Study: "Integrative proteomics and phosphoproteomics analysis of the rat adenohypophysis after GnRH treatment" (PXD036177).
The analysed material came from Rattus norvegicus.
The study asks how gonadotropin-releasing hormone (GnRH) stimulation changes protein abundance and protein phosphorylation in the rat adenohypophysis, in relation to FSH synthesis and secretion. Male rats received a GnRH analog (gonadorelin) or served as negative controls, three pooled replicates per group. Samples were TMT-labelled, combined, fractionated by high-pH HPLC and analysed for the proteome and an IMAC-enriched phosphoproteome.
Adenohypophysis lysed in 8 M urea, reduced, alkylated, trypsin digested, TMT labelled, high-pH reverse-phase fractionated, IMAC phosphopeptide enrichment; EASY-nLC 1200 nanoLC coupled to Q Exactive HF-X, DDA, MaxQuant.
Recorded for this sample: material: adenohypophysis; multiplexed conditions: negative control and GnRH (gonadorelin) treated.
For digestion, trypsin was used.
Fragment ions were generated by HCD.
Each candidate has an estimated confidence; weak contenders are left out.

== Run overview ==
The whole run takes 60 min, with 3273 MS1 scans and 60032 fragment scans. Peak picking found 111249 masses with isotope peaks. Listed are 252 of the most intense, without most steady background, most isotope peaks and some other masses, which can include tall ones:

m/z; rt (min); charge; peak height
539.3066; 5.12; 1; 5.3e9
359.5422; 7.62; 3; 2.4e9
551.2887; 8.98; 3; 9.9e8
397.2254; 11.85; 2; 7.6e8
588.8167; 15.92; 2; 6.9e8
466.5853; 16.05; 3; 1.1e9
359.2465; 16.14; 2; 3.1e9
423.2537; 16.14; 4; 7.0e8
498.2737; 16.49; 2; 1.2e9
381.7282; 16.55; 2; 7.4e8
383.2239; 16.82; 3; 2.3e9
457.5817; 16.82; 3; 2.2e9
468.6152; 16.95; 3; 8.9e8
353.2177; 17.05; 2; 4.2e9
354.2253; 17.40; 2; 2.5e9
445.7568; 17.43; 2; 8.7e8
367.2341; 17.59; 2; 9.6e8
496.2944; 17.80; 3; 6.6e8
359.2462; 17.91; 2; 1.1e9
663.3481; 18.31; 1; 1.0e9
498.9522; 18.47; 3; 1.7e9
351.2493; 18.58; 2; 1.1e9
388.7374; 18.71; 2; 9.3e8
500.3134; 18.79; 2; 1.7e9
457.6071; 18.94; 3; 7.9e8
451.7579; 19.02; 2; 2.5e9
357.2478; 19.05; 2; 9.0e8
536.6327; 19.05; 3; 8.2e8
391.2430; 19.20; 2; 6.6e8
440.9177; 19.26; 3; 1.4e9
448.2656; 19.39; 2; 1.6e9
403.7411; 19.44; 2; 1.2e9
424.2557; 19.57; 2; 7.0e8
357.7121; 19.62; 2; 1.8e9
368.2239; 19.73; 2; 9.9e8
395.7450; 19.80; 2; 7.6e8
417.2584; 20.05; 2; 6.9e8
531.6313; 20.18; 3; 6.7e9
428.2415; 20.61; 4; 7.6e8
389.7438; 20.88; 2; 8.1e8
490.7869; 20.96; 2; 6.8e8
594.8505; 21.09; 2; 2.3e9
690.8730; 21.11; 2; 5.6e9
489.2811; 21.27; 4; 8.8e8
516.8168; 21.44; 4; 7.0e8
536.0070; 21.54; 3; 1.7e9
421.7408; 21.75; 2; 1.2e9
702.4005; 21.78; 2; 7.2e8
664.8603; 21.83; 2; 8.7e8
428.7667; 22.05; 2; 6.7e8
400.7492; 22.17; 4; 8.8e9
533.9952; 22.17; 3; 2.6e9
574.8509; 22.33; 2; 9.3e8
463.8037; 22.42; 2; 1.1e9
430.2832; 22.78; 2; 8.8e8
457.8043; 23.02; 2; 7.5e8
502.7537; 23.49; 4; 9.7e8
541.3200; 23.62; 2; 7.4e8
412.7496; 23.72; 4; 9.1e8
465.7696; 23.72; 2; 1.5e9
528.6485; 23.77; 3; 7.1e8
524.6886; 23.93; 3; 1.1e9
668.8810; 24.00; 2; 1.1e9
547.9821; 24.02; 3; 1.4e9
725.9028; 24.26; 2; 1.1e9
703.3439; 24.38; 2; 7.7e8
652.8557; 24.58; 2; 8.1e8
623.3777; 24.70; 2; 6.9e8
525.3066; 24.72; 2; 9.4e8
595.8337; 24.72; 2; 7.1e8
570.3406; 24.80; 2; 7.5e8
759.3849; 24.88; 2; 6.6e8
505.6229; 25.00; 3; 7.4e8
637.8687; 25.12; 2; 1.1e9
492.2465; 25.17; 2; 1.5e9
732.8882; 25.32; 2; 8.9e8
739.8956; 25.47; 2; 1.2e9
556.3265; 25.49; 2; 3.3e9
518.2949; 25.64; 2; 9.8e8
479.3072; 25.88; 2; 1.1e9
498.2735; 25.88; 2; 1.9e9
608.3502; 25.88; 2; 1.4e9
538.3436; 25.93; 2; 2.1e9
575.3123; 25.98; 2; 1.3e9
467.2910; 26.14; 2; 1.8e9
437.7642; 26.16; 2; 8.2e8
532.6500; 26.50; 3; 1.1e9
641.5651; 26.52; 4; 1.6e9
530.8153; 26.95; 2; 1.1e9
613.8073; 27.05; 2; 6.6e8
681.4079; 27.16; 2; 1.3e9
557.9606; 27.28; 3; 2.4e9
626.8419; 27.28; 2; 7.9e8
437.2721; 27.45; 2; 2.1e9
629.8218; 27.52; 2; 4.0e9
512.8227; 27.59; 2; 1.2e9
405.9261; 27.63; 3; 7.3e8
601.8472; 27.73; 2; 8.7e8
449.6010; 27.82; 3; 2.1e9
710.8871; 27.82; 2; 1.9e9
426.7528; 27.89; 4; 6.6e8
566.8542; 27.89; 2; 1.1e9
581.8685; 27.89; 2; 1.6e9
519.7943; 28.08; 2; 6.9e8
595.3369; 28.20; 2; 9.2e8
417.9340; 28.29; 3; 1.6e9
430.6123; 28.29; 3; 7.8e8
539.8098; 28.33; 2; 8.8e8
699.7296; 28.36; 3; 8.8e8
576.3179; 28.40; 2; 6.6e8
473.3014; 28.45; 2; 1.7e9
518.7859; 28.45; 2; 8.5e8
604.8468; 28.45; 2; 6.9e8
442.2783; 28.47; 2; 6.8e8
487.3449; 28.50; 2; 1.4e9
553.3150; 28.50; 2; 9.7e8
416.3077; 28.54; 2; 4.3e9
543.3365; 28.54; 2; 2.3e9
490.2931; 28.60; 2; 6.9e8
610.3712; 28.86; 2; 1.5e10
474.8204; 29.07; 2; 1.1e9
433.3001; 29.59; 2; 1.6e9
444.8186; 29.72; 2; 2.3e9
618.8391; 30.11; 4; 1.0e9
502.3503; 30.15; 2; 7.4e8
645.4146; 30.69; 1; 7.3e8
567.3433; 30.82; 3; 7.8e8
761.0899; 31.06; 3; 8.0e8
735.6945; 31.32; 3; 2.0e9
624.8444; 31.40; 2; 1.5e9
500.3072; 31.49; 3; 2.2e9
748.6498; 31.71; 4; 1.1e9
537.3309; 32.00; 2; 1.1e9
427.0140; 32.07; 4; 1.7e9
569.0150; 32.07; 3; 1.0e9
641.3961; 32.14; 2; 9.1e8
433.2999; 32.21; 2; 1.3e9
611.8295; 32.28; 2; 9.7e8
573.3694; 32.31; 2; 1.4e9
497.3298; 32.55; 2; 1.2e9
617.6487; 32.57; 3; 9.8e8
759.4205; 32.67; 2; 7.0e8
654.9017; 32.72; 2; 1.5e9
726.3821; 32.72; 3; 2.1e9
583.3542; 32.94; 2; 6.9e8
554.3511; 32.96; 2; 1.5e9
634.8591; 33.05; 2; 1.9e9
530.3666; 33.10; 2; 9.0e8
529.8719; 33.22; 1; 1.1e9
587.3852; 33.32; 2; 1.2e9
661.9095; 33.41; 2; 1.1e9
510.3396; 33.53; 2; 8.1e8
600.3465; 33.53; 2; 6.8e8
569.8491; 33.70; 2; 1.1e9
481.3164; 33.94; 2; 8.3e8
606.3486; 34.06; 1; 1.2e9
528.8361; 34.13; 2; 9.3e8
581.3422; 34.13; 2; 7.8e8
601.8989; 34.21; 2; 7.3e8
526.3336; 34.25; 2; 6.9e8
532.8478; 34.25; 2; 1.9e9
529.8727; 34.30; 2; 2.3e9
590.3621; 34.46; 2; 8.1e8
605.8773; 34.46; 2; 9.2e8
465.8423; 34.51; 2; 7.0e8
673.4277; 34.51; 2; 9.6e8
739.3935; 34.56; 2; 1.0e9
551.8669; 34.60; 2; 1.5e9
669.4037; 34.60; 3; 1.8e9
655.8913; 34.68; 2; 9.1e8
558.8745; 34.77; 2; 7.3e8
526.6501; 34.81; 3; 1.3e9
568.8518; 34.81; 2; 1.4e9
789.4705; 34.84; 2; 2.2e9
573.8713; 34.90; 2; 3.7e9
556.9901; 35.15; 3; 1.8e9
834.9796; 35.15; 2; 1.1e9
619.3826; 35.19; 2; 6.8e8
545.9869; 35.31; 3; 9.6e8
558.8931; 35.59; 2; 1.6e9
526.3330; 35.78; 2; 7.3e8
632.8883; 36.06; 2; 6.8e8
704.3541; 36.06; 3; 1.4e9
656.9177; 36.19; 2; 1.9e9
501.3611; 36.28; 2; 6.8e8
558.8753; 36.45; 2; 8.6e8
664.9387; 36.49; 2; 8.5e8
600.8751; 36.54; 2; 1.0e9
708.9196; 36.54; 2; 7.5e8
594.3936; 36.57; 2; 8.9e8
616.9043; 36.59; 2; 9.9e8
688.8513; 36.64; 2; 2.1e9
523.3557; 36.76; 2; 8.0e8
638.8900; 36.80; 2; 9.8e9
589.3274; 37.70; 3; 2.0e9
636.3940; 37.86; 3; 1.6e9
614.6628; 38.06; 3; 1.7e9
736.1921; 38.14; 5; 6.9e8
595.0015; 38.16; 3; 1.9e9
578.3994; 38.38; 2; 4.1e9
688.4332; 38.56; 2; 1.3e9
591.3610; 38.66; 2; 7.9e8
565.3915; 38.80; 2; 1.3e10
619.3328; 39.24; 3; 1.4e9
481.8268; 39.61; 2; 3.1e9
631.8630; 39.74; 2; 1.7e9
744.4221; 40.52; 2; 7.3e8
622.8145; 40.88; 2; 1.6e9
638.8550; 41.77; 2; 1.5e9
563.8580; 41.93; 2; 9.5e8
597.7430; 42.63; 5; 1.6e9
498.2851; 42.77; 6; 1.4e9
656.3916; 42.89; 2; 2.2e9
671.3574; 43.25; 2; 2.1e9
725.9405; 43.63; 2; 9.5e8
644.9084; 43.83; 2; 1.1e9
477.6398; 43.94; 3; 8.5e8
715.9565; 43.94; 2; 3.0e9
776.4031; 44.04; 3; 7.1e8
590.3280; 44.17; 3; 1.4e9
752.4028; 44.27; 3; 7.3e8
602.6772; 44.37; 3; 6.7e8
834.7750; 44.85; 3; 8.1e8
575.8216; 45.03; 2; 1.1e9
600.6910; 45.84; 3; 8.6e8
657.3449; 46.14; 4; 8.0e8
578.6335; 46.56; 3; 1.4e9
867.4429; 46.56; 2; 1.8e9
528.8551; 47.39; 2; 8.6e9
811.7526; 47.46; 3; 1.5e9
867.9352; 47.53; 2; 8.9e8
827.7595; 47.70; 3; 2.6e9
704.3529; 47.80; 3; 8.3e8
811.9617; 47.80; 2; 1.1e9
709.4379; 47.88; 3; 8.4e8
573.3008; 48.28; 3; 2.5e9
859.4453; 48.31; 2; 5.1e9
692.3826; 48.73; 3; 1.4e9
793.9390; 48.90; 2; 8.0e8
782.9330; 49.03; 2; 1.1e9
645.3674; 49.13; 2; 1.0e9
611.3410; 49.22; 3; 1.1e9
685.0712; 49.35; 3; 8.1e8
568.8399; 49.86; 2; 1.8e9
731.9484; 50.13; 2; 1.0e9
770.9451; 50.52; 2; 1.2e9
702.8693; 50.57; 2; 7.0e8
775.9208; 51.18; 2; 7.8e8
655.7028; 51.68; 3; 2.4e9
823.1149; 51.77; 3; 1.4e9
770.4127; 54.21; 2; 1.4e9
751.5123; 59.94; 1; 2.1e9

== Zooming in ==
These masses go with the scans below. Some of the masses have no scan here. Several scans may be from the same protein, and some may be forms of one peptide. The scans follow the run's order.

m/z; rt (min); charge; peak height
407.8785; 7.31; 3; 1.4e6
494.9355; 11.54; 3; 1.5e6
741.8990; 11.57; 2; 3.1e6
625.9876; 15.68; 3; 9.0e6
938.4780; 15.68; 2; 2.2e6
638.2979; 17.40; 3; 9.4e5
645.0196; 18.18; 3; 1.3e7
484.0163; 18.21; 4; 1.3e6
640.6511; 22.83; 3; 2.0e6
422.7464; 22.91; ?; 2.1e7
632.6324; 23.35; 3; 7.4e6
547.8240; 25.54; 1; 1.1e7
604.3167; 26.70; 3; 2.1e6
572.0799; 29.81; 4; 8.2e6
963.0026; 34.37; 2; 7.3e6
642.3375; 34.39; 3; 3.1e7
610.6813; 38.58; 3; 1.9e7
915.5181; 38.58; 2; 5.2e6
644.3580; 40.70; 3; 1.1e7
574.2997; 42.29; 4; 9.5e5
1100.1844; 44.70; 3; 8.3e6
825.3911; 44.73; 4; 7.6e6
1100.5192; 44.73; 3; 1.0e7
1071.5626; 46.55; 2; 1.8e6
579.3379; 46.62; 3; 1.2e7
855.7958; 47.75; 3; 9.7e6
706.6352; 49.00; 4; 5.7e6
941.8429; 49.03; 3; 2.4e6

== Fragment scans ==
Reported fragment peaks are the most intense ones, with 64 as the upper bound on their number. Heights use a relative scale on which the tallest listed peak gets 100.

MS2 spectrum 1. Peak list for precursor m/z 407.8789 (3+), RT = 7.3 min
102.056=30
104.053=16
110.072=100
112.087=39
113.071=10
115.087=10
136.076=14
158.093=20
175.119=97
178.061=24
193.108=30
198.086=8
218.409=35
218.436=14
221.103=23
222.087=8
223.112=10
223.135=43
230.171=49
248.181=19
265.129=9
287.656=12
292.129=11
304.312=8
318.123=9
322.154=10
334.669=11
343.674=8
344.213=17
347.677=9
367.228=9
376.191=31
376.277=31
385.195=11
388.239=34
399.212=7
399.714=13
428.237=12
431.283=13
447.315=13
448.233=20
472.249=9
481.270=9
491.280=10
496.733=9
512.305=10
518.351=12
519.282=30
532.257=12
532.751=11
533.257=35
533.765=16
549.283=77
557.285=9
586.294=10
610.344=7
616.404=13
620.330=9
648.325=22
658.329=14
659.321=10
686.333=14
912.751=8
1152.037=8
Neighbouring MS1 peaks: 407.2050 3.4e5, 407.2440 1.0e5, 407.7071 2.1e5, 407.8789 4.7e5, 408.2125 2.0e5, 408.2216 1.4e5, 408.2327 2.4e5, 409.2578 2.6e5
Call: [+229.1629]-TGMEENRR
How sure: 80%
From: Chromodomain-helicase-DNA-binding protein 8 (Chd8, Q9JIX5), if the peptide is right
Marked peaks: 175.119 y1 | 230.171 tag ion | 223.135 y3++ | 112.087 imm(R-NH3) | 388.239 b2 | 102.056 imm(E) | 519.282 b3 | 648.325 b4 | 158.093 y1-NH3 | 104.053 imm(M) | 287.656 y4++ | 428.237 y3-NH3 | 491.280 a3 | 557.285 y4-NH3 | 620.330 a4

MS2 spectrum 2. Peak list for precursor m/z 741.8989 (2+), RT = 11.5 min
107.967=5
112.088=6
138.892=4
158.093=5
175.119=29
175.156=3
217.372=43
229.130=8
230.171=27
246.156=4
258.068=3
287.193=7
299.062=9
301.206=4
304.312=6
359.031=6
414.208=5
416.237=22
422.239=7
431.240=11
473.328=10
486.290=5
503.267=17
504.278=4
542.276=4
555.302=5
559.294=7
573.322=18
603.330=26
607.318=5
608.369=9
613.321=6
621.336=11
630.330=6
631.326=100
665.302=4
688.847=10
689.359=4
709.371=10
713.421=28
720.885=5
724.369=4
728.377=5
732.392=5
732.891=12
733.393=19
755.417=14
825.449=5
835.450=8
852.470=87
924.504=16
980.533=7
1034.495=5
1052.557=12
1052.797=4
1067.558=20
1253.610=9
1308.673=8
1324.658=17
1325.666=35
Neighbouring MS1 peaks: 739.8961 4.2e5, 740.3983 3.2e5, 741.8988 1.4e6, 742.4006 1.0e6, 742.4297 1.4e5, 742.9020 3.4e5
Call: [+229.1629]-GESQPPVQGQAR
How sure: 99%
From: Bromodomain adjacent to zinc finger domain, 2A (Baz2a, A0ABK0LBX1)
Marked peaks: 631.326 b4 | 852.470 y8 | 175.119 y1 | 230.171 tag ion | 603.330 a4 | 416.237 b2 | 1067.558 y10 | 733.393 p-NH3++ | 503.267 b3 | 924.504 b7 | 755.417 y7 | 732.891 p-H2O++ | 1052.557 b8 | 431.240 y4 | 835.450 y8-NH3 | 1308.673 b11 | 229.130 y2-NH3 | 422.239 int QPPV | 559.294 y5 | 287.193 b1 | 980.533 y9 | 613.321 b4-H2O | 112.088 imm(R-NH3) | 607.318 int PPVQGQ | 158.093 y1-NH3 | 728.377 b5 | 414.208 y4-NH3 | 246.156 y2 | 542.276 y5-NH3

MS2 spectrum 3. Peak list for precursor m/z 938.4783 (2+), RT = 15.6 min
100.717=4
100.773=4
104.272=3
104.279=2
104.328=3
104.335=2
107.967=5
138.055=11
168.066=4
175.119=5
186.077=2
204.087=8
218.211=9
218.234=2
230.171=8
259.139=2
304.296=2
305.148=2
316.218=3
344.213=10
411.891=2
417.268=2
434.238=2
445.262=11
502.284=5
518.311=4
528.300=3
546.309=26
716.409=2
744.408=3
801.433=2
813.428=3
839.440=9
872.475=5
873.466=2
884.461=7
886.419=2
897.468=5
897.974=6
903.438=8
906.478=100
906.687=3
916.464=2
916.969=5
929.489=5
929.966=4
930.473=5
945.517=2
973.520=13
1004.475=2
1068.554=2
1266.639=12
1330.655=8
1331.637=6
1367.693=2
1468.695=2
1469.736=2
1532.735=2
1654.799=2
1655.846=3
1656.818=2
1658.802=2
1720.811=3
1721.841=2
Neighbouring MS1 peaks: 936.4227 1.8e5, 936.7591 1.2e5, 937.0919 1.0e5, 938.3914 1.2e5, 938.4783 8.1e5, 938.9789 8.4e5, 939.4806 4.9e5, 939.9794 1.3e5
Call: [+229.1629]-NTTPTGATPPAGM[+15.9949]ASTR
How sure: 99%
From: Microtubule-associated protein 4 (Map4, Q5M7W5)
Marked peaks: 906.478 p-CH4SO++ | 546.309 b3 | 973.520 b8 | 1266.639 y14-CH4SO | 445.262 b2 | 344.213 b1 | 839.440 y9-CH4SO | 230.171 tag ion | 903.438 y9 | 1330.655 y14 | 930.473 p-NH3++ isotope | 872.475 b7 | 175.119 y1 | 929.966 p-NH3++ | 518.311 a3 | 744.408 b5 | 316.218 a1 | 528.300 b3-H2O | 1532.735 y16 | 417.268 a2 | 1367.693 y15-CH4SO | 886.419 y9-NH3 | 801.433 b6 | 259.139 y2-NH3 | 1004.475 y10 | 945.517 a8 | 434.238 y4

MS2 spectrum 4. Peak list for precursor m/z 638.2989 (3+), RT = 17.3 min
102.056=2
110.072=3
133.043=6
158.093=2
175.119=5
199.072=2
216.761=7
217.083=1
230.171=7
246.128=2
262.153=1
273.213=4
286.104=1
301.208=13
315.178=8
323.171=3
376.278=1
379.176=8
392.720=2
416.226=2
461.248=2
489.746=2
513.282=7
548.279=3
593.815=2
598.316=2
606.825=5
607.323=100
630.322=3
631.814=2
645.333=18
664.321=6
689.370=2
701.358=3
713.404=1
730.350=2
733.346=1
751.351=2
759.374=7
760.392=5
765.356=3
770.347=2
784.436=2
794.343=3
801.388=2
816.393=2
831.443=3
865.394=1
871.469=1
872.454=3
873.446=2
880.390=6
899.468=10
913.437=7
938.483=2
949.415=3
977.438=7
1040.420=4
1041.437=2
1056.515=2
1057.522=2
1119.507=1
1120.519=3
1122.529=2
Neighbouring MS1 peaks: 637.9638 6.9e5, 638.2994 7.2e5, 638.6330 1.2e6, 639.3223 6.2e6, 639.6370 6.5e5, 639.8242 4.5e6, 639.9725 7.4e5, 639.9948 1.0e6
Call: [+229.1629]-M[+15.9949]TGESEC[+57.0215]LNPSAQSR via the M+1 peak
How sure: 99%
From: STE20-like serine/threonine-protein kinase (Slk, O08815)
Marked peaks: 645.333 y6 | 759.374 y7 | 230.171 tag ion | 880.390 b6 | 133.043 imm(C(cam)) | 664.321 b4 | 175.119 y1 | 1040.420 b7 | 872.454 y8 | 548.279 y5 | 323.171 y6++ | 816.393 b6-CH4SO | 102.056 imm(E) | 751.351 b5 | 461.248 y4 | 158.093 y1-NH3 | 733.346 b5-H2O | 262.153 y2

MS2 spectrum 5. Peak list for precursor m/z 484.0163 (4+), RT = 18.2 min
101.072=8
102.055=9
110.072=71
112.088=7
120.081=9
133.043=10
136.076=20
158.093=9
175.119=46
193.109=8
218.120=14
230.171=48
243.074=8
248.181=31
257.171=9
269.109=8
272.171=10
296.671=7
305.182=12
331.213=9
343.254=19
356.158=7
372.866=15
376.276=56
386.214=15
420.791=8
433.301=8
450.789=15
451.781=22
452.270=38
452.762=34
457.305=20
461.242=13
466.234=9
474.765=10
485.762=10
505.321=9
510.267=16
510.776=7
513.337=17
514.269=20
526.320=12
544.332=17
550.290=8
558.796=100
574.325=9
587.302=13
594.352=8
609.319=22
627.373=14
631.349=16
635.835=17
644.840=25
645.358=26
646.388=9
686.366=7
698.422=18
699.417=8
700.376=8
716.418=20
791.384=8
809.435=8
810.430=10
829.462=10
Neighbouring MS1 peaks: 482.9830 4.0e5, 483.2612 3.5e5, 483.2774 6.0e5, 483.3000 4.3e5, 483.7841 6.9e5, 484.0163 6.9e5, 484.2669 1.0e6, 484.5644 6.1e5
Call: [+229.1629]-INSTATPDQDREK[+229.1629]
How sure: 99%
From: STE20-like serine/threonine-protein kinase (Slk, O08815)
Marked peaks: 558.796 y7++ | 376.276 y1 | 230.171 tag ion | 452.762 y5++ | 644.840 y9++ | 609.319 y8++ | 457.305 b2 | 716.418 b5 | 343.254 b1 | 544.332 b3 | 635.835 y9-H2O++ | 510.267 y6++ | 372.866 y7+++ | 627.373 b4-H2O | 526.320 b3-H2O | 331.213 y3++ | 102.055 imm(E) | 505.321 y2 | 101.072 imm(Q) | 550.290 y7-NH3++ | 686.366 y10-H2O++ | 112.088 imm(R-NH3)

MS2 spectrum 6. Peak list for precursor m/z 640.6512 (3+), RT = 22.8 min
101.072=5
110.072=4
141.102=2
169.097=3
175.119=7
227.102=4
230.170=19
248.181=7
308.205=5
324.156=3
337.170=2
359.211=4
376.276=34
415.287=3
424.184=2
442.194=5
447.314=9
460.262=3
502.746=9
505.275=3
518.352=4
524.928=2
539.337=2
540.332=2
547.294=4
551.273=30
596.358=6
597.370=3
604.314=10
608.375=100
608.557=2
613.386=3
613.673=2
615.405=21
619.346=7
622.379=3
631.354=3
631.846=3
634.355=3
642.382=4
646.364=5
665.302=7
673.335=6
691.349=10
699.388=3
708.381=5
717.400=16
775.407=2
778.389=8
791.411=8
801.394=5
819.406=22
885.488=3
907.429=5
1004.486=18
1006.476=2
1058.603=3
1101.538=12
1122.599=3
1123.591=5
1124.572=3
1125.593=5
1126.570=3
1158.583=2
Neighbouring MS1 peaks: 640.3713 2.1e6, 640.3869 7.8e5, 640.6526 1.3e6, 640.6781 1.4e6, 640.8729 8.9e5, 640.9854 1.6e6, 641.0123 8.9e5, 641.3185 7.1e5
Call: [+229.1629]-ETSGSQPPELC[+57.0215]SGVSR
How sure: 99%
From: Microtubule-associated protein 4 (Map4, Q5M7W5)
Marked peaks: 551.273 y10++ | 819.406 b6 | 230.170 tag ion | 1004.486 y9 | 1101.538 y10 | 691.349 b5 | 604.314 b4 | 502.746 y9++ | 791.411 a6 | 778.389 y7 | 665.302 y6 | 175.119 y1 | 673.335 b5-H2O | 907.429 y8 | 801.394 b6-H2O | 101.072 imm(Q) | 359.211 b1 | 547.294 b3 | 505.275 y5 | 460.262 b2 | 324.156 int PPE

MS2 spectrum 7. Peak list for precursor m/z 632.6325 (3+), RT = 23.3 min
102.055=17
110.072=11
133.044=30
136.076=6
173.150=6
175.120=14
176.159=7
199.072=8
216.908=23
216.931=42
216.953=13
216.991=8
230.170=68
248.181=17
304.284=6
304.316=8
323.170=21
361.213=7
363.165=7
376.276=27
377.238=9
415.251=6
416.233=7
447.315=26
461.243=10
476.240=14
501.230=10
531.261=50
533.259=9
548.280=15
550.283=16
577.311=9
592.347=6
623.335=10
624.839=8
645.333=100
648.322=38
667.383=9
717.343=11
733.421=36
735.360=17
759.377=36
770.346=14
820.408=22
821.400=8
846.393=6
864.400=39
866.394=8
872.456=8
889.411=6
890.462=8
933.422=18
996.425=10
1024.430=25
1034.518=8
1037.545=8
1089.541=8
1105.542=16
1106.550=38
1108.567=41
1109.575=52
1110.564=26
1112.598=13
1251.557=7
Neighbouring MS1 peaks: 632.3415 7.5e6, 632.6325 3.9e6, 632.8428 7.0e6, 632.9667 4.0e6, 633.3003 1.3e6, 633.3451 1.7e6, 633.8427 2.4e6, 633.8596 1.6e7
Call: [+229.1629]-MTGESEC[+57.0215]LNPSAQSR
How sure: 99%
From: STE20-like serine/threonine-protein kinase (Slk, O08815)
Marked peaks: 645.333 y6 | 230.170 tag ion | 864.400 b6 | 648.322 b4 | 759.377 y7 | 133.044 imm(C(cam)) | 1024.430 b7 | 323.170 y6++ | 102.055 imm(E) | 735.360 b5 | 548.280 y5 | 175.120 y1 | 717.343 b5-H2O | 461.243 y4 | 872.456 y8 | 1251.557 b9 | 361.213 b1 | 846.393 b6-H2O

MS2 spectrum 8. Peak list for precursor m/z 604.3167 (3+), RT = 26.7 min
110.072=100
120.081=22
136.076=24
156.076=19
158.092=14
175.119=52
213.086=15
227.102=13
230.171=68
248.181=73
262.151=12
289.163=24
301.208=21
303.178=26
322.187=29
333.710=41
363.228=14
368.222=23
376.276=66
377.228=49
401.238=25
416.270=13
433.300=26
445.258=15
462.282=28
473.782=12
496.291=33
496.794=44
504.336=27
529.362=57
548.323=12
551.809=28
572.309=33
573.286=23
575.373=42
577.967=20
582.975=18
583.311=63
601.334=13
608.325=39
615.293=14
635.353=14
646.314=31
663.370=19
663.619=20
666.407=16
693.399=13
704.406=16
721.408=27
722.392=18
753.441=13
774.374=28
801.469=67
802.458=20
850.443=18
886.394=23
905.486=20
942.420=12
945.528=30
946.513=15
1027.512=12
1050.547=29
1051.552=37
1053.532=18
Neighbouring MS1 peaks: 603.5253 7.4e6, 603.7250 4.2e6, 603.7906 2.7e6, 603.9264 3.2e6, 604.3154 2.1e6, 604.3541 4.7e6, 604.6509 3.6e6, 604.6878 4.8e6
Call: unassigned

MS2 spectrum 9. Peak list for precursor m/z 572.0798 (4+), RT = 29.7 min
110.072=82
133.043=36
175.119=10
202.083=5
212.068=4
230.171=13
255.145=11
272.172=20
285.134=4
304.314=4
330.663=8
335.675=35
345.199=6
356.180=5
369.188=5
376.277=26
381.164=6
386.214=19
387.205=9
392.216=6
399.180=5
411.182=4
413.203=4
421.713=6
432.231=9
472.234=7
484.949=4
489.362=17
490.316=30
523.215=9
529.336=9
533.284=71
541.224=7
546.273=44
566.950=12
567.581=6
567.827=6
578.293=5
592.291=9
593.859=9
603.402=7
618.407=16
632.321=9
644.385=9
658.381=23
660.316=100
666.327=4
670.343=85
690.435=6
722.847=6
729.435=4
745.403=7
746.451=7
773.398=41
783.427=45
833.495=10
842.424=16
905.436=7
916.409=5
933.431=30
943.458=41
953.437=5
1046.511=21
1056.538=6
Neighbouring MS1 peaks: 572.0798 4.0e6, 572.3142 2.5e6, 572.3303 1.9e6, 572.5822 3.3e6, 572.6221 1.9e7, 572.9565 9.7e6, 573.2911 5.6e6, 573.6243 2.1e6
Call: [+229.1629]-LK[+229.1629]ELDEEHSQELK[+229.1629]
How sure: 99%
From: STE20-like serine/threonine-protein kinase (Slk, O08815)
Marked peaks: 110.072 imm(H) | 376.277 y1 | 658.381 b7++ | 489.362 y2 | 618.407 y3 | 230.171 tag ion | 833.495 y5 | 593.859 b6++ | 529.336 b5++ | 746.451 y4 | 567.581 p-H2O++++ | 567.827 p-NH3++++ | 729.435 y4-NH3 | 484.949 b8+++

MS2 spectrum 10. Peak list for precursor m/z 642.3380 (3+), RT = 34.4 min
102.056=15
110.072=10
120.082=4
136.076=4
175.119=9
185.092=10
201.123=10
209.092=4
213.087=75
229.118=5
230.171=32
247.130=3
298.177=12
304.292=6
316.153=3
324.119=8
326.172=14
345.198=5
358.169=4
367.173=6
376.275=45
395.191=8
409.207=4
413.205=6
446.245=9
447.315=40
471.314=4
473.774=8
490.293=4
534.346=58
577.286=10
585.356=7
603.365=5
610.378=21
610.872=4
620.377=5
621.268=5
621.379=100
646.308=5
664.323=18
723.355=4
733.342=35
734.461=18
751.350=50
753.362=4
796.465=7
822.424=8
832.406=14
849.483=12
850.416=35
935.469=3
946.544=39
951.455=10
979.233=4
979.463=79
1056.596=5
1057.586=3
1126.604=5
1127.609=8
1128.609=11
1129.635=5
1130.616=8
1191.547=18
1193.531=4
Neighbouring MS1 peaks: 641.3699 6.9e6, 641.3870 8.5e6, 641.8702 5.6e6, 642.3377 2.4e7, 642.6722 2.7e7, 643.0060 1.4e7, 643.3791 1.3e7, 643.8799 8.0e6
Call: [+229.1629]-DTMSSVEPDISSAK[+229.1629]
How sure: 99%
From: Microtubule-associated protein 4 (Map4, Q5M7W5)
Marked peaks: 621.379 y4 | 979.463 b7 | 213.087 int PD | 534.346 y3 | 751.350 b5 | 376.275 y1 | 447.315 y2 | 946.544 y7 | 850.416 b6 | 733.342 b5-H2O | 230.171 tag ion | 734.461 y5 | 1191.547 b9 | 664.323 b4 | 102.056 imm(E) | 832.406 b6-H2O | 326.172 int VEP | 849.483 y6 | 577.286 b3 | 201.123 int IS | 185.092 int PD-CO | 446.245 b2 | 473.774 y7++ | 822.424 a6 | 413.205 int SVEP | 646.308 b4-H2O | 345.198 b1 | 603.365 y4-H2O | 229.118 int VE | 723.355 a5 | 1057.586 y8-H2O | 316.153 int SVE

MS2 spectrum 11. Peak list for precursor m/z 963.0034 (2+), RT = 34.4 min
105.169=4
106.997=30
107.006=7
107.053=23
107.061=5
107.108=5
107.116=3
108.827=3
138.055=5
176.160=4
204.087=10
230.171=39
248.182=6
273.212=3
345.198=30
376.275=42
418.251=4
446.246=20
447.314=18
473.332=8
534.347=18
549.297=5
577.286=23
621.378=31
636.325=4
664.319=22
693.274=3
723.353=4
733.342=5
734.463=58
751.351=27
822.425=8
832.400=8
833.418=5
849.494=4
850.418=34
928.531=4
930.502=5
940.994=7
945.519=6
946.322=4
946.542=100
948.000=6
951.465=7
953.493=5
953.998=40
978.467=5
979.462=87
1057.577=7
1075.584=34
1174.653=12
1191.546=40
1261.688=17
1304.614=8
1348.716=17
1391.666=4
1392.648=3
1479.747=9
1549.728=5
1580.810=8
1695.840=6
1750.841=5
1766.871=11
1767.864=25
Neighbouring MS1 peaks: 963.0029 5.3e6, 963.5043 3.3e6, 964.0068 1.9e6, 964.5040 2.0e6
The same neutral mass as scan 10, at another charge and at about the same time. Shared peaks include scan 10's b9, y1, y2, y3, y4, y5, y6 and y7.
Call: [+229.1629]-DTMSSVEPDISSAK[+229.1629]
How sure: 99%
From: Microtubule-associated protein 4 (Map4, Q5M7W5)
Marked peaks: 946.542 y7 | 979.462 b7 | 734.463 y5 | 376.275 y1 | 953.998 p-H2O++ | 1191.546 b9 | 230.171 tag ion | 850.418 b6 | 1075.584 y8 | 621.378 y4 | 345.198 b1 | 751.351 b5 | 577.286 b3 | 664.319 b4 | 446.246 b2 | 534.347 y3 | 447.314 y2 | 1348.716 y11 | 1261.688 y10 | 1174.653 y9 | 1479.747 y12 | 822.425 a6 | 1580.810 y13 | 1057.577 y8-H2O | 951.465 a7 | 1549.728 b13 | 733.342 b5-H2O | 549.297 a3 | 1391.666 b11 | 636.325 a4 | 723.353 a5 | 849.494 y6 | 418.251 a2 | 928.531 y7-H2O

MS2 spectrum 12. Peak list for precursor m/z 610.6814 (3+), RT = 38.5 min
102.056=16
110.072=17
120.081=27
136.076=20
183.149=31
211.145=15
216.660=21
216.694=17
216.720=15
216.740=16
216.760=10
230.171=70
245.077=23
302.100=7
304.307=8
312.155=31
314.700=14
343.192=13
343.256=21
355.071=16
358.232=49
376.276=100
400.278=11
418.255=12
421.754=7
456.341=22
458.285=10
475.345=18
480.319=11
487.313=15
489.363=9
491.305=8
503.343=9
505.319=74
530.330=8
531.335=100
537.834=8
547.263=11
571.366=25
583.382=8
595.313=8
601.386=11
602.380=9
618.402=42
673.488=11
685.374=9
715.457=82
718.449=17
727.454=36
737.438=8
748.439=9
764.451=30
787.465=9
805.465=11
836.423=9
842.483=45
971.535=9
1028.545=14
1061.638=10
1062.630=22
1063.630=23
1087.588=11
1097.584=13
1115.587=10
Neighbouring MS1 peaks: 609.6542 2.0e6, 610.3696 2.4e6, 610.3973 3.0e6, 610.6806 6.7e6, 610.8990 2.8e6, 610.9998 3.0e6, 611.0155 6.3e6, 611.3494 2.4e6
Call: [+229.1629]-STLPVDEGSPLEK[+229.1629]
How sure: 99%
From: Microtubule-associated protein 4 (Map4, Q5M7W5)
Marked peaks: 376.276 y1 | 531.335 b3 | 715.457 y4 | 505.319 y2 | 230.171 tag ion | 358.232 y4++ | 842.483 b6 | 618.402 y3 | 727.454 b5 | 312.155 int PVD | 183.149 int LP-CO | 245.077 int DE | 102.056 imm(E) | 211.145 int LP | 487.313 y2-H2O | 1028.545 b8 | 418.255 b2 | 1087.588 a9 | 1115.587 b9 | 971.535 b7 | 503.343 a3 | 302.100 int DEG

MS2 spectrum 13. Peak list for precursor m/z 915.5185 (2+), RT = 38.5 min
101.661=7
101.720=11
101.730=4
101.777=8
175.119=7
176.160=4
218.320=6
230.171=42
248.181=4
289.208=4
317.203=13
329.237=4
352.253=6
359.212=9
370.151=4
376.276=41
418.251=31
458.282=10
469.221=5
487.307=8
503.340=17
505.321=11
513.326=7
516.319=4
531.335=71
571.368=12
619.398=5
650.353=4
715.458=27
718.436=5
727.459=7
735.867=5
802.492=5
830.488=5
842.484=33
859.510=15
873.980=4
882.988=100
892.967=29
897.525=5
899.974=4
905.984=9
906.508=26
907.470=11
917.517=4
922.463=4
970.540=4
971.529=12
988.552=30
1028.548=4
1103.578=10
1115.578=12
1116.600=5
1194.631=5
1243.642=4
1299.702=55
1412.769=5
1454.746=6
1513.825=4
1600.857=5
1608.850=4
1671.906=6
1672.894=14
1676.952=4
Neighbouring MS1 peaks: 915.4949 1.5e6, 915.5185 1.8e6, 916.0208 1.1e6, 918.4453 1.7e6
Same neutral mass as scan 12, in a different charge state and at about the same time. Recurring here: scan 12's b5, b6, b7, b8, b9, y1, y2 and y4.
Call: [+229.1629]-STLPVDEGSPLEK[+229.1629]
How sure: 99%
From: Microtubule-associated protein 4 (Map4, Q5M7W5)
Marked peaks: 531.335 b3 | 1299.702 y10 | 230.171 tag ion | 376.276 y1 | 842.484 b6 | 418.251 b2 | 988.552 y7 | 715.458 y4 | 906.508 p-H2O++ | 503.340 a3 | 859.510 y6 | 317.203 b1 | 971.529 b7 | 1115.578 b9 | 505.321 y2 | 1103.578 y8 | 487.307 y2-H2O | 727.459 b5 | 513.326 b3-H2O | 802.492 y5 | 1194.631 b10-H2O | 650.353 y10++ | 289.208 a1 | 970.540 y7-H2O | 1513.825 y12 | 1028.548 b8

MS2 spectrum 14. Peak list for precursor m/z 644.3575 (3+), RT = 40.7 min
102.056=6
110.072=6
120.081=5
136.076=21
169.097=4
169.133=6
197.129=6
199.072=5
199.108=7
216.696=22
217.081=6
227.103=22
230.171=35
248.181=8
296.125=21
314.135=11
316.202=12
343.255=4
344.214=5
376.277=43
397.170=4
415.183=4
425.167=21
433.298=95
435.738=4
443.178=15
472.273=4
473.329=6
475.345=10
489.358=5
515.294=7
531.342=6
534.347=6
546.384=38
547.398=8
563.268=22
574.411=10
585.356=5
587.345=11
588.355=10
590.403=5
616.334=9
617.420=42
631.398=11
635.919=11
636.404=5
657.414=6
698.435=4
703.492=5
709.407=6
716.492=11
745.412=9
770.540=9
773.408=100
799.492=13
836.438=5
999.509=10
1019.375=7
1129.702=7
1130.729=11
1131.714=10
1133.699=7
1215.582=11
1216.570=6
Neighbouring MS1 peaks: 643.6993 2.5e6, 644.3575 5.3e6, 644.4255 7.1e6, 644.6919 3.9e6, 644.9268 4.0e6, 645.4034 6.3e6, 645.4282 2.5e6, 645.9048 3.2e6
Call: [+229.1629]-DM[+15.9949]APLPESEVALGK[+229.1629]
How sure: 99%
From: Microtubule-associated protein 4 (Map4, Q5M7W5)
Marked peaks: 773.408 b5 | 433.298 y2 | 376.277 y1 | 617.420 y4 | 546.384 y3 | 230.171 tag ion | 563.268 b3 | 227.103 int PE | 296.125 int PES-H2O | 443.178 int PESE | 314.135 int PES | 716.492 y5 | 1215.582 b9 | 999.509 b7 | 745.412 a5 | 199.108 int PE-CO | 709.407 b5-CH4SO | 102.056 imm(E) | 217.081 int ES | 199.072 int ES-H2O | 169.097 int AP

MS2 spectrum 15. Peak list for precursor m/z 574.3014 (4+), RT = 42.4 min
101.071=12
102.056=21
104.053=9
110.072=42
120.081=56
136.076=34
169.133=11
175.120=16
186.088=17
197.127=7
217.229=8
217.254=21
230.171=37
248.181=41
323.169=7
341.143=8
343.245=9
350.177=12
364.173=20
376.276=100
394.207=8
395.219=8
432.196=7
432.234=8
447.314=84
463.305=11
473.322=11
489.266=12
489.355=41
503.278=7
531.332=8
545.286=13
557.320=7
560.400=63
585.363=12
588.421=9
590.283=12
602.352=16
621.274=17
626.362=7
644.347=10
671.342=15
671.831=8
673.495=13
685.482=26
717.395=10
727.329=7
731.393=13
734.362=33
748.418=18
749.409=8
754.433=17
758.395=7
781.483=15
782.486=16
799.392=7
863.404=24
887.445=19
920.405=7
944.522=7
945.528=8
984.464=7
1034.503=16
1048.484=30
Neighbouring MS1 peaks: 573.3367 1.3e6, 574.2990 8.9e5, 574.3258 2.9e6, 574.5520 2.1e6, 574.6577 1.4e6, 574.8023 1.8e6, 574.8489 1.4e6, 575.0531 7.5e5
Call: [+229.1629]-EAC[+57.0215]HIIPQDFHLQAMVR
How sure: 45%
From: Chromodomain-helicase-DNA-binding protein 8 (Chd8, Q9JIX5), if the peptide is right
Marked peaks: 120.081 imm(F) | 110.072 imm(H) | 230.171 tag ion | 102.056 imm(E) | 364.173 b4++ | 175.120 y1 | 671.342 y11++ | 590.283 b3 | 101.071 imm(Q) | 717.395 y6 | 104.053 imm(M) | 727.329 b4

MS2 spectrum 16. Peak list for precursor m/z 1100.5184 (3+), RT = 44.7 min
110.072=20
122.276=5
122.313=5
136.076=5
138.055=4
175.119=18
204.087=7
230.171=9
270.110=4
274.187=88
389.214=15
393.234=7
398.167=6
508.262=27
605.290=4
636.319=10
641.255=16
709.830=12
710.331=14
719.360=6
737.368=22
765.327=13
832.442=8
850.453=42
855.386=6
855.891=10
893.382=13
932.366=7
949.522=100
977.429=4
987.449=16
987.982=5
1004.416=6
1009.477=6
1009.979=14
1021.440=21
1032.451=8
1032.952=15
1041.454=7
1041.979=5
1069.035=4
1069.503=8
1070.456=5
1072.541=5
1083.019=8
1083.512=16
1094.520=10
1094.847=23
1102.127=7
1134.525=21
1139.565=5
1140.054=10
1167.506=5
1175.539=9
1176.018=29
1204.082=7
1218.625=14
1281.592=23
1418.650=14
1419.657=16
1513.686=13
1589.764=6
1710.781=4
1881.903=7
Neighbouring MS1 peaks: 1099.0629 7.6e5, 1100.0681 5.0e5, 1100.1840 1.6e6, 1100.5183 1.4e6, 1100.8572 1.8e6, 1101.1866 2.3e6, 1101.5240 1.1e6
Call: [+229.1629]-YDGATIVPGDQGADYQ[+0.9840]HFIQQC[+57.0215]TDDVR
How sure: 85%
From: Coactosin-like protein (Cotl1, B0BNA5)
Marked peaks: 949.522 b7 | 274.187 y2 | 850.453 b6 | 1176.018 y20++ | 508.262 b2 | 1281.592 y10 | 1094.847 p-NH3+++ | 737.368 b5 | 1021.440 y8 | 1134.525 y9 | 110.072 imm(H) | 175.119 y1 | 1083.512 b18++ | 1419.657 y11 isotope | 1032.952 y17-NH3++ | 389.214 y3 | 710.331 y11++ isotope | 1009.979 b17++ | 1218.625 b10 | 1418.650 y11 | 893.382 y7 | 1513.686 b25++ | 765.327 y6 | 709.830 y11++ | 1140.054 b19++ | 636.319 b4 | 1094.520 p-H2O+++ | 855.891 y13++ | 230.171 tag ion | 1032.451 y17-H2O++ | 832.442 b6-H2O | 1881.903 b16 | 393.234 b1 | 1041.454 y17++ | 1204.082 b20++ | 719.360 b5-H2O | 1004.416 y8-NH3 | 1589.764 b14 | 398.167 int PGDQ | 1167.506 y20-NH3++ | 136.076 imm(Y) | 977.429 y16++ | 605.290 y5 | 1710.781 y13 | 270.110 int PGD

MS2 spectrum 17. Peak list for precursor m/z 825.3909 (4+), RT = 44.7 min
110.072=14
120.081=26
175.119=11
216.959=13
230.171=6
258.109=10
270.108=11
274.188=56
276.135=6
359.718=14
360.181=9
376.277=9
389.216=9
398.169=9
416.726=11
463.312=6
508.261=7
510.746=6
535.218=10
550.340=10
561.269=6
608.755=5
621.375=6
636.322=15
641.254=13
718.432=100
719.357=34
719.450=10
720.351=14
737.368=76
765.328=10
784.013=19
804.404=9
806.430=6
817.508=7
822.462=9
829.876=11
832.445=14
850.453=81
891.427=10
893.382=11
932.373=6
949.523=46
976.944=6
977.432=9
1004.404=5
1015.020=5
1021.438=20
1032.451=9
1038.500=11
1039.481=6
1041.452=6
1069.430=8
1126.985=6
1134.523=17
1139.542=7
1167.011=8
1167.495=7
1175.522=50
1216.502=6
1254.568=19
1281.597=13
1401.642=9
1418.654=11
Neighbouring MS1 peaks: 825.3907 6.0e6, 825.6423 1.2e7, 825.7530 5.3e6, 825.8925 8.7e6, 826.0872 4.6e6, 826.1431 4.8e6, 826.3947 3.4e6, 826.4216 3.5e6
Relative to scan 16, the neutral mass is about 1.00 Da lighter. The peaks in common include that scan's y2, y3, y6, y7, y8, y9, y10 and y11. Shifted by that mass, divided by the ion's charge: that scan's y16++ to 976.944, y20++ to 1175.522.
Call: [+229.1629]-YDGATIVPGDQGADYQHFIQQC[+57.0215]TDDVR
How sure: 99%
From: Coactosin-like protein (Cotl1, B0BNA5)
Marked peaks: 850.453 b6 | 737.368 b5 | 274.188 y2 | 1175.522 y20++ | 949.523 b7 | 719.357 b5-H2O | 120.081 imm(F) | 1021.438 y8 | 784.013 y20+++ | 1134.523 y9 | 636.322 b4 | 110.072 imm(H) | 832.445 b6-H2O | 1281.597 y10 | 893.382 y7 | 1418.654 y11 | 270.108 int PGD | 175.119 y1 | 765.328 y6 | 1032.451 y17-NH3++ | 398.169 int PGDQ | 822.462 a6 | 389.216 y3 | 1401.642 y11-NH3 | 1167.011 y20-NH3++ | 508.261 b2 | 1126.985 y19++ | 976.944 y16++ | 230.171 tag ion | 1004.404 y8-NH3

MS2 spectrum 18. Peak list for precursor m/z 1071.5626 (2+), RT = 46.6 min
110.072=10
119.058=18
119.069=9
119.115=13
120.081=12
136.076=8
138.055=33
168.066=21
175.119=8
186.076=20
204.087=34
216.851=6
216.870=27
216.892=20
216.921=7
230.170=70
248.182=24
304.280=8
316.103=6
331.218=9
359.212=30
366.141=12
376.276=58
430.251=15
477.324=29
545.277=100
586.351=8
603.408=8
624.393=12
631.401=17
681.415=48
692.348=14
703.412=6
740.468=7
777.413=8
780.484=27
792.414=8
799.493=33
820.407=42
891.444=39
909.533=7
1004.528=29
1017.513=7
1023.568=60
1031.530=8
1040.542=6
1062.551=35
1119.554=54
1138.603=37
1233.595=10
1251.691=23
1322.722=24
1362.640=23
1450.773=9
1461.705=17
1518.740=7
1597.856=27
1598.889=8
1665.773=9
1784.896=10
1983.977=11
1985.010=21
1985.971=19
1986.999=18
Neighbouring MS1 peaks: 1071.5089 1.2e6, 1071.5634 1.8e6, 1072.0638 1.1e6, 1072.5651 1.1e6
Call: [+229.1629]-EADFQAIDNEVGFTK[+229.1629]
How sure: 99%
From: STE20-like serine/threonine-protein kinase (Slk, O08815)
Marked peaks: 545.277 b3 | 230.170 tag ion | 1023.568 y7 | 376.276 y1 | 1119.554 b8 | 681.415 y4 | 820.407 b5 | 891.444 b6 | 1138.603 y8 | 1062.551 p-H2O++ | 359.212 b1 | 477.324 y2 | 1004.528 b7 | 1597.856 y12 | 780.484 y5 | 1322.722 y10 | 1362.640 b10 | 1251.691 y9 | 1461.705 b11 | 430.251 b2 | 692.348 b4 | 120.081 imm(F) | 624.393 y3 | 1233.595 b9 | 1450.773 y11 | 331.218 a1 | 792.414 a5 | 909.533 y6 | 1518.740 b12

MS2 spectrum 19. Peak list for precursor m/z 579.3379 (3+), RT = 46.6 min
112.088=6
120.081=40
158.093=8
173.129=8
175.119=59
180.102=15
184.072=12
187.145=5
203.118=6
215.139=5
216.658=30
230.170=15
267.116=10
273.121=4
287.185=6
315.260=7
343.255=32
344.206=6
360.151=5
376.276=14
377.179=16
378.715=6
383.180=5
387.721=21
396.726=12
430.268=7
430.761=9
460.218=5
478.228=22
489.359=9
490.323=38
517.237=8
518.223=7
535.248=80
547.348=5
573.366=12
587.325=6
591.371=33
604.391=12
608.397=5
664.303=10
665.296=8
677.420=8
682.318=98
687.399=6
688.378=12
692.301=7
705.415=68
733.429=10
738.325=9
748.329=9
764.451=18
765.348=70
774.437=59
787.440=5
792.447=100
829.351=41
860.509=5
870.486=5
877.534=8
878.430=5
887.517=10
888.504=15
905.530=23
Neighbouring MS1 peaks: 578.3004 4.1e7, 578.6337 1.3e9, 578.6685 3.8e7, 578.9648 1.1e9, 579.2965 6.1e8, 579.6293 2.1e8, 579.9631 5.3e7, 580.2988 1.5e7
Call: no reliable match
Some peaks fit a peptide that may have been co-isolated: [+229.1629]-IFTNSLM[+15.9949]FGTSDR (3+), giving 175.119 y1 | 377.179 y3 | 478.228 y4 | 490.323 b2 | 535.248 y5 | 591.371 b3 | 682.318 y6 | 705.415 b4 | 792.447 b5 | 829.351 y7 | 905.530 b6

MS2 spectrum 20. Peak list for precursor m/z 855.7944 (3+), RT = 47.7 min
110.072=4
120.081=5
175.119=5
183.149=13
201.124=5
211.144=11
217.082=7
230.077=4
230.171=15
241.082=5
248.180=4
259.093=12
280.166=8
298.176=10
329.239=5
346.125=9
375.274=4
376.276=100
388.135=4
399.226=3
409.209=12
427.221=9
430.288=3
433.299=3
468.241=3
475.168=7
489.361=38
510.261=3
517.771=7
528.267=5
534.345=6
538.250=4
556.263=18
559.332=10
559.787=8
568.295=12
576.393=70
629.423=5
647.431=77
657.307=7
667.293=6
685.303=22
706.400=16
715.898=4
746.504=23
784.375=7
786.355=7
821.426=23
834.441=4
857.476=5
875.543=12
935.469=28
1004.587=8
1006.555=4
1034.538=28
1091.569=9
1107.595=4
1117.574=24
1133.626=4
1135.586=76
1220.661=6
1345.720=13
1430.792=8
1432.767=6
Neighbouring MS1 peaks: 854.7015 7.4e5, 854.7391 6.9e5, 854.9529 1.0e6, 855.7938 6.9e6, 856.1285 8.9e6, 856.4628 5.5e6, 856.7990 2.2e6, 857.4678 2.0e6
Call: [+229.1629]-VTEFN[+0.9840]NVTPLSEEEVASIK[+229.1629]
How sure: 98%
From: Microtubule-associated protein 4 (Map4, Q5M7W5)
Marked peaks: 376.276 y1 | 647.431 y4 | 1135.586 b8 | 576.393 y3 | 489.361 y2 | 935.469 b6 | 1034.538 b7 | 1117.574 b8-H2O | 821.426 b5 | 746.504 y5 | 685.303 int PLSEEE | 556.263 int PLSEE | 706.400 b4 | 230.171 tag ion | 183.149 int PL-CO | 1345.720 b10 | 875.543 y6 | 259.093 int EE | 211.144 int PL | 559.332 b3 | 298.176 int VTP | 346.125 int SEE | 427.221 int PLSE | 280.166 int VTP-H2O | 1430.792 y11 | 1004.587 y7 | 217.082 int SE | 475.168 int SEEE | 1432.767 b11 | 1220.661 y9 | 201.124 int VT | 329.239 b1 | 629.423 y4-H2O | 120.081 imm(F) | 241.082 int EE-H2O | 1133.626 y8 | 1107.595 a8 | 715.898 y11++ | 230.077 int N[+0.9840]N | 388.135 int EEE | 399.226 int TPLS | 430.288 b2

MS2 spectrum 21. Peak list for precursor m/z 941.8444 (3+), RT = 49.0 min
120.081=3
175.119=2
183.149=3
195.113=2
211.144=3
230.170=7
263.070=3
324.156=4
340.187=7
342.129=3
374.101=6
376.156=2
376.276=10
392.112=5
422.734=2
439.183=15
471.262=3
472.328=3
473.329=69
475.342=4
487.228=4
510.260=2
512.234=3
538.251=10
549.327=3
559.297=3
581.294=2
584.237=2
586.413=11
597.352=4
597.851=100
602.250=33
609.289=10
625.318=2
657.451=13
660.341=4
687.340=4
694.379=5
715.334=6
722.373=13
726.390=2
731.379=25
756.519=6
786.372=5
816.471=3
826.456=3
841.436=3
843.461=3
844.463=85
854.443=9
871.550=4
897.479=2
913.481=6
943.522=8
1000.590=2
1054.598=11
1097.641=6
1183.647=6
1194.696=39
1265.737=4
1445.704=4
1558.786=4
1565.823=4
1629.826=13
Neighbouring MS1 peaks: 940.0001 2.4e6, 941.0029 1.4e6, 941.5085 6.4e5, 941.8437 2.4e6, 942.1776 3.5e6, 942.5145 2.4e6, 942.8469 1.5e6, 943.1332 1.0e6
Call: [+229.1629]-EAETALPIEM[+15.9949]DLAPPEDVALPK[+229.1629]
How sure: 99%
From: Microtubule-associated protein 4 (Map4, Q5M7W5)
Marked peaks: 597.851 y9++ | 844.463 b6 | 473.329 y2 | 1194.696 y9 | 602.250 int PIEM[+15.9949]D | 731.379 b5 | 439.183 int PPED | 657.451 y4 | 1629.826 b13 | 1054.598 b8 | 586.413 y3 | 538.251 int PPEDV | 609.289 int PPEDVA | 376.276 y1 | 340.187 int PIE | 230.170 tag ion | 756.519 y5 | 1097.641 y8 | 374.101 int EM[+15.9949]D-H2O | 715.334 int PIEM[+15.9949]DL | 1183.647 b9 | 392.112 int EM[+15.9949]D | 1565.823 b13-CH4SO | 660.341 b4 | 324.156 int PPE | 1558.786 b12 | 1445.704 b11 | 871.550 y6 | 1265.737 y10 | 183.149 int LP-CO | 559.297 b3 | 263.070 int M[+15.9949]D | 211.144 int LP | 816.471 a6 | 342.129 int PED | 826.456 b6-H2O | 549.327 y8++ | 512.234 int PEDVA | 376.156 int M[+15.9949]DL | 1000.590 y7 | 625.318 int PEDVAL | 195.113 int PP

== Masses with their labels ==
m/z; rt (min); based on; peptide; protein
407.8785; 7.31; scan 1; [+229.1629]-TGMEENRR (uncertain); Chd8, if the peptide is right
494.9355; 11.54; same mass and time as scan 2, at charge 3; [+229.1629]-GESQPPVQGQAR; Baz2a
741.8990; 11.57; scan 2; [+229.1629]-GESQPPVQGQAR; Baz2a
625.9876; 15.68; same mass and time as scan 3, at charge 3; [+229.1629]-NTTPTGATPPAGM[+15.9949]ASTR; Map4
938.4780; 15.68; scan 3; [+229.1629]-NTTPTGATPPAGM[+15.9949]ASTR; Map4
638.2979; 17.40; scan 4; [+229.1629]-M[+15.9949]TGESEC[+57.0215]LNPSAQSR via the M+1 peak; Slk
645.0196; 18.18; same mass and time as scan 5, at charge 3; [+229.1629]-INSTATPDQDREK[+229.1629]; Slk
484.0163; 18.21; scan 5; [+229.1629]-INSTATPDQDREK[+229.1629]; Slk
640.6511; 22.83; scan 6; [+229.1629]-ETSGSQPPELC[+57.0215]SGVSR; Map4
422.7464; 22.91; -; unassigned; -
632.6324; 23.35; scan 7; [+229.1629]-MTGESEC[+57.0215]LNPSAQSR; Slk
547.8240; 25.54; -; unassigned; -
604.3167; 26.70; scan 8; unassigned; -
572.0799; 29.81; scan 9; [+229.1629]-LK[+229.1629]ELDEEHSQELK[+229.1629]; Slk
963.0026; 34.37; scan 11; [+229.1629]-DTMSSVEPDISSAK[+229.1629]; Map4
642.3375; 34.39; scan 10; [+229.1629]-DTMSSVEPDISSAK[+229.1629]; Map4
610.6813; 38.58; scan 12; [+229.1629]-STLPVDEGSPLEK[+229.1629]; Map4
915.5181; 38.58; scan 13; [+229.1629]-STLPVDEGSPLEK[+229.1629]; Map4
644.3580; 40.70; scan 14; [+229.1629]-DM[+15.9949]APLPESEVALGK[+229.1629]; Map4
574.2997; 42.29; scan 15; [+229.1629]-EAC[+57.0215]HIIPQDFHLQAMVR (only a guess); Chd8, if the peptide is right
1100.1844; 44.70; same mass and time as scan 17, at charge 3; [+229.1629]-YDGATIVPGDQGADYQHFIQQC[+57.0215]TDDVR; Cotl1
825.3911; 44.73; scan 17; [+229.1629]-YDGATIVPGDQGADYQHFIQQC[+57.0215]TDDVR; Cotl1
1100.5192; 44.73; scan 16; [+229.1629]-YDGATIVPGDQGADYQ[+0.9840]HFIQQC[+57.0215]TDDVR; Cotl1
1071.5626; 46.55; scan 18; [+229.1629]-EADFQAIDNEVGFTK[+229.1629]; Slk
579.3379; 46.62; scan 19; unassigned; -
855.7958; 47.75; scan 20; [+229.1629]-VTEFN[+0.9840]NVTPLSEEEVASIK[+229.1629]; Map4
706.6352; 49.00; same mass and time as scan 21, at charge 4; [+229.1629]-EAETALPIEM[+15.9949]DLAPPEDVALPK[+229.1629]; Map4
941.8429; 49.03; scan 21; [+229.1629]-EAETALPIEM[+15.9949]DLAPPEDVALPK[+229.1629]; Map4

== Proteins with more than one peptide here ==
- Scans 3, 6, 10, 11, 12, 13, 14, 20 and 21: 7 peptides of Microtubule-associated protein 4 (Map4, Q5M7W5). These scans cover residues 320-333, 354-375, 476-489, 499-517, 610-622, 627-642 and 846-862 of its 1057 residues.
- Scans 4, 5, 7, 9 and 18: 4 peptides of STE20-like serine/threonine-protein kinase (Slk, O08815). These scans cover residues 508-522, 1060-1072, 1132-1144 and 1174-1188 of its 1206 residues.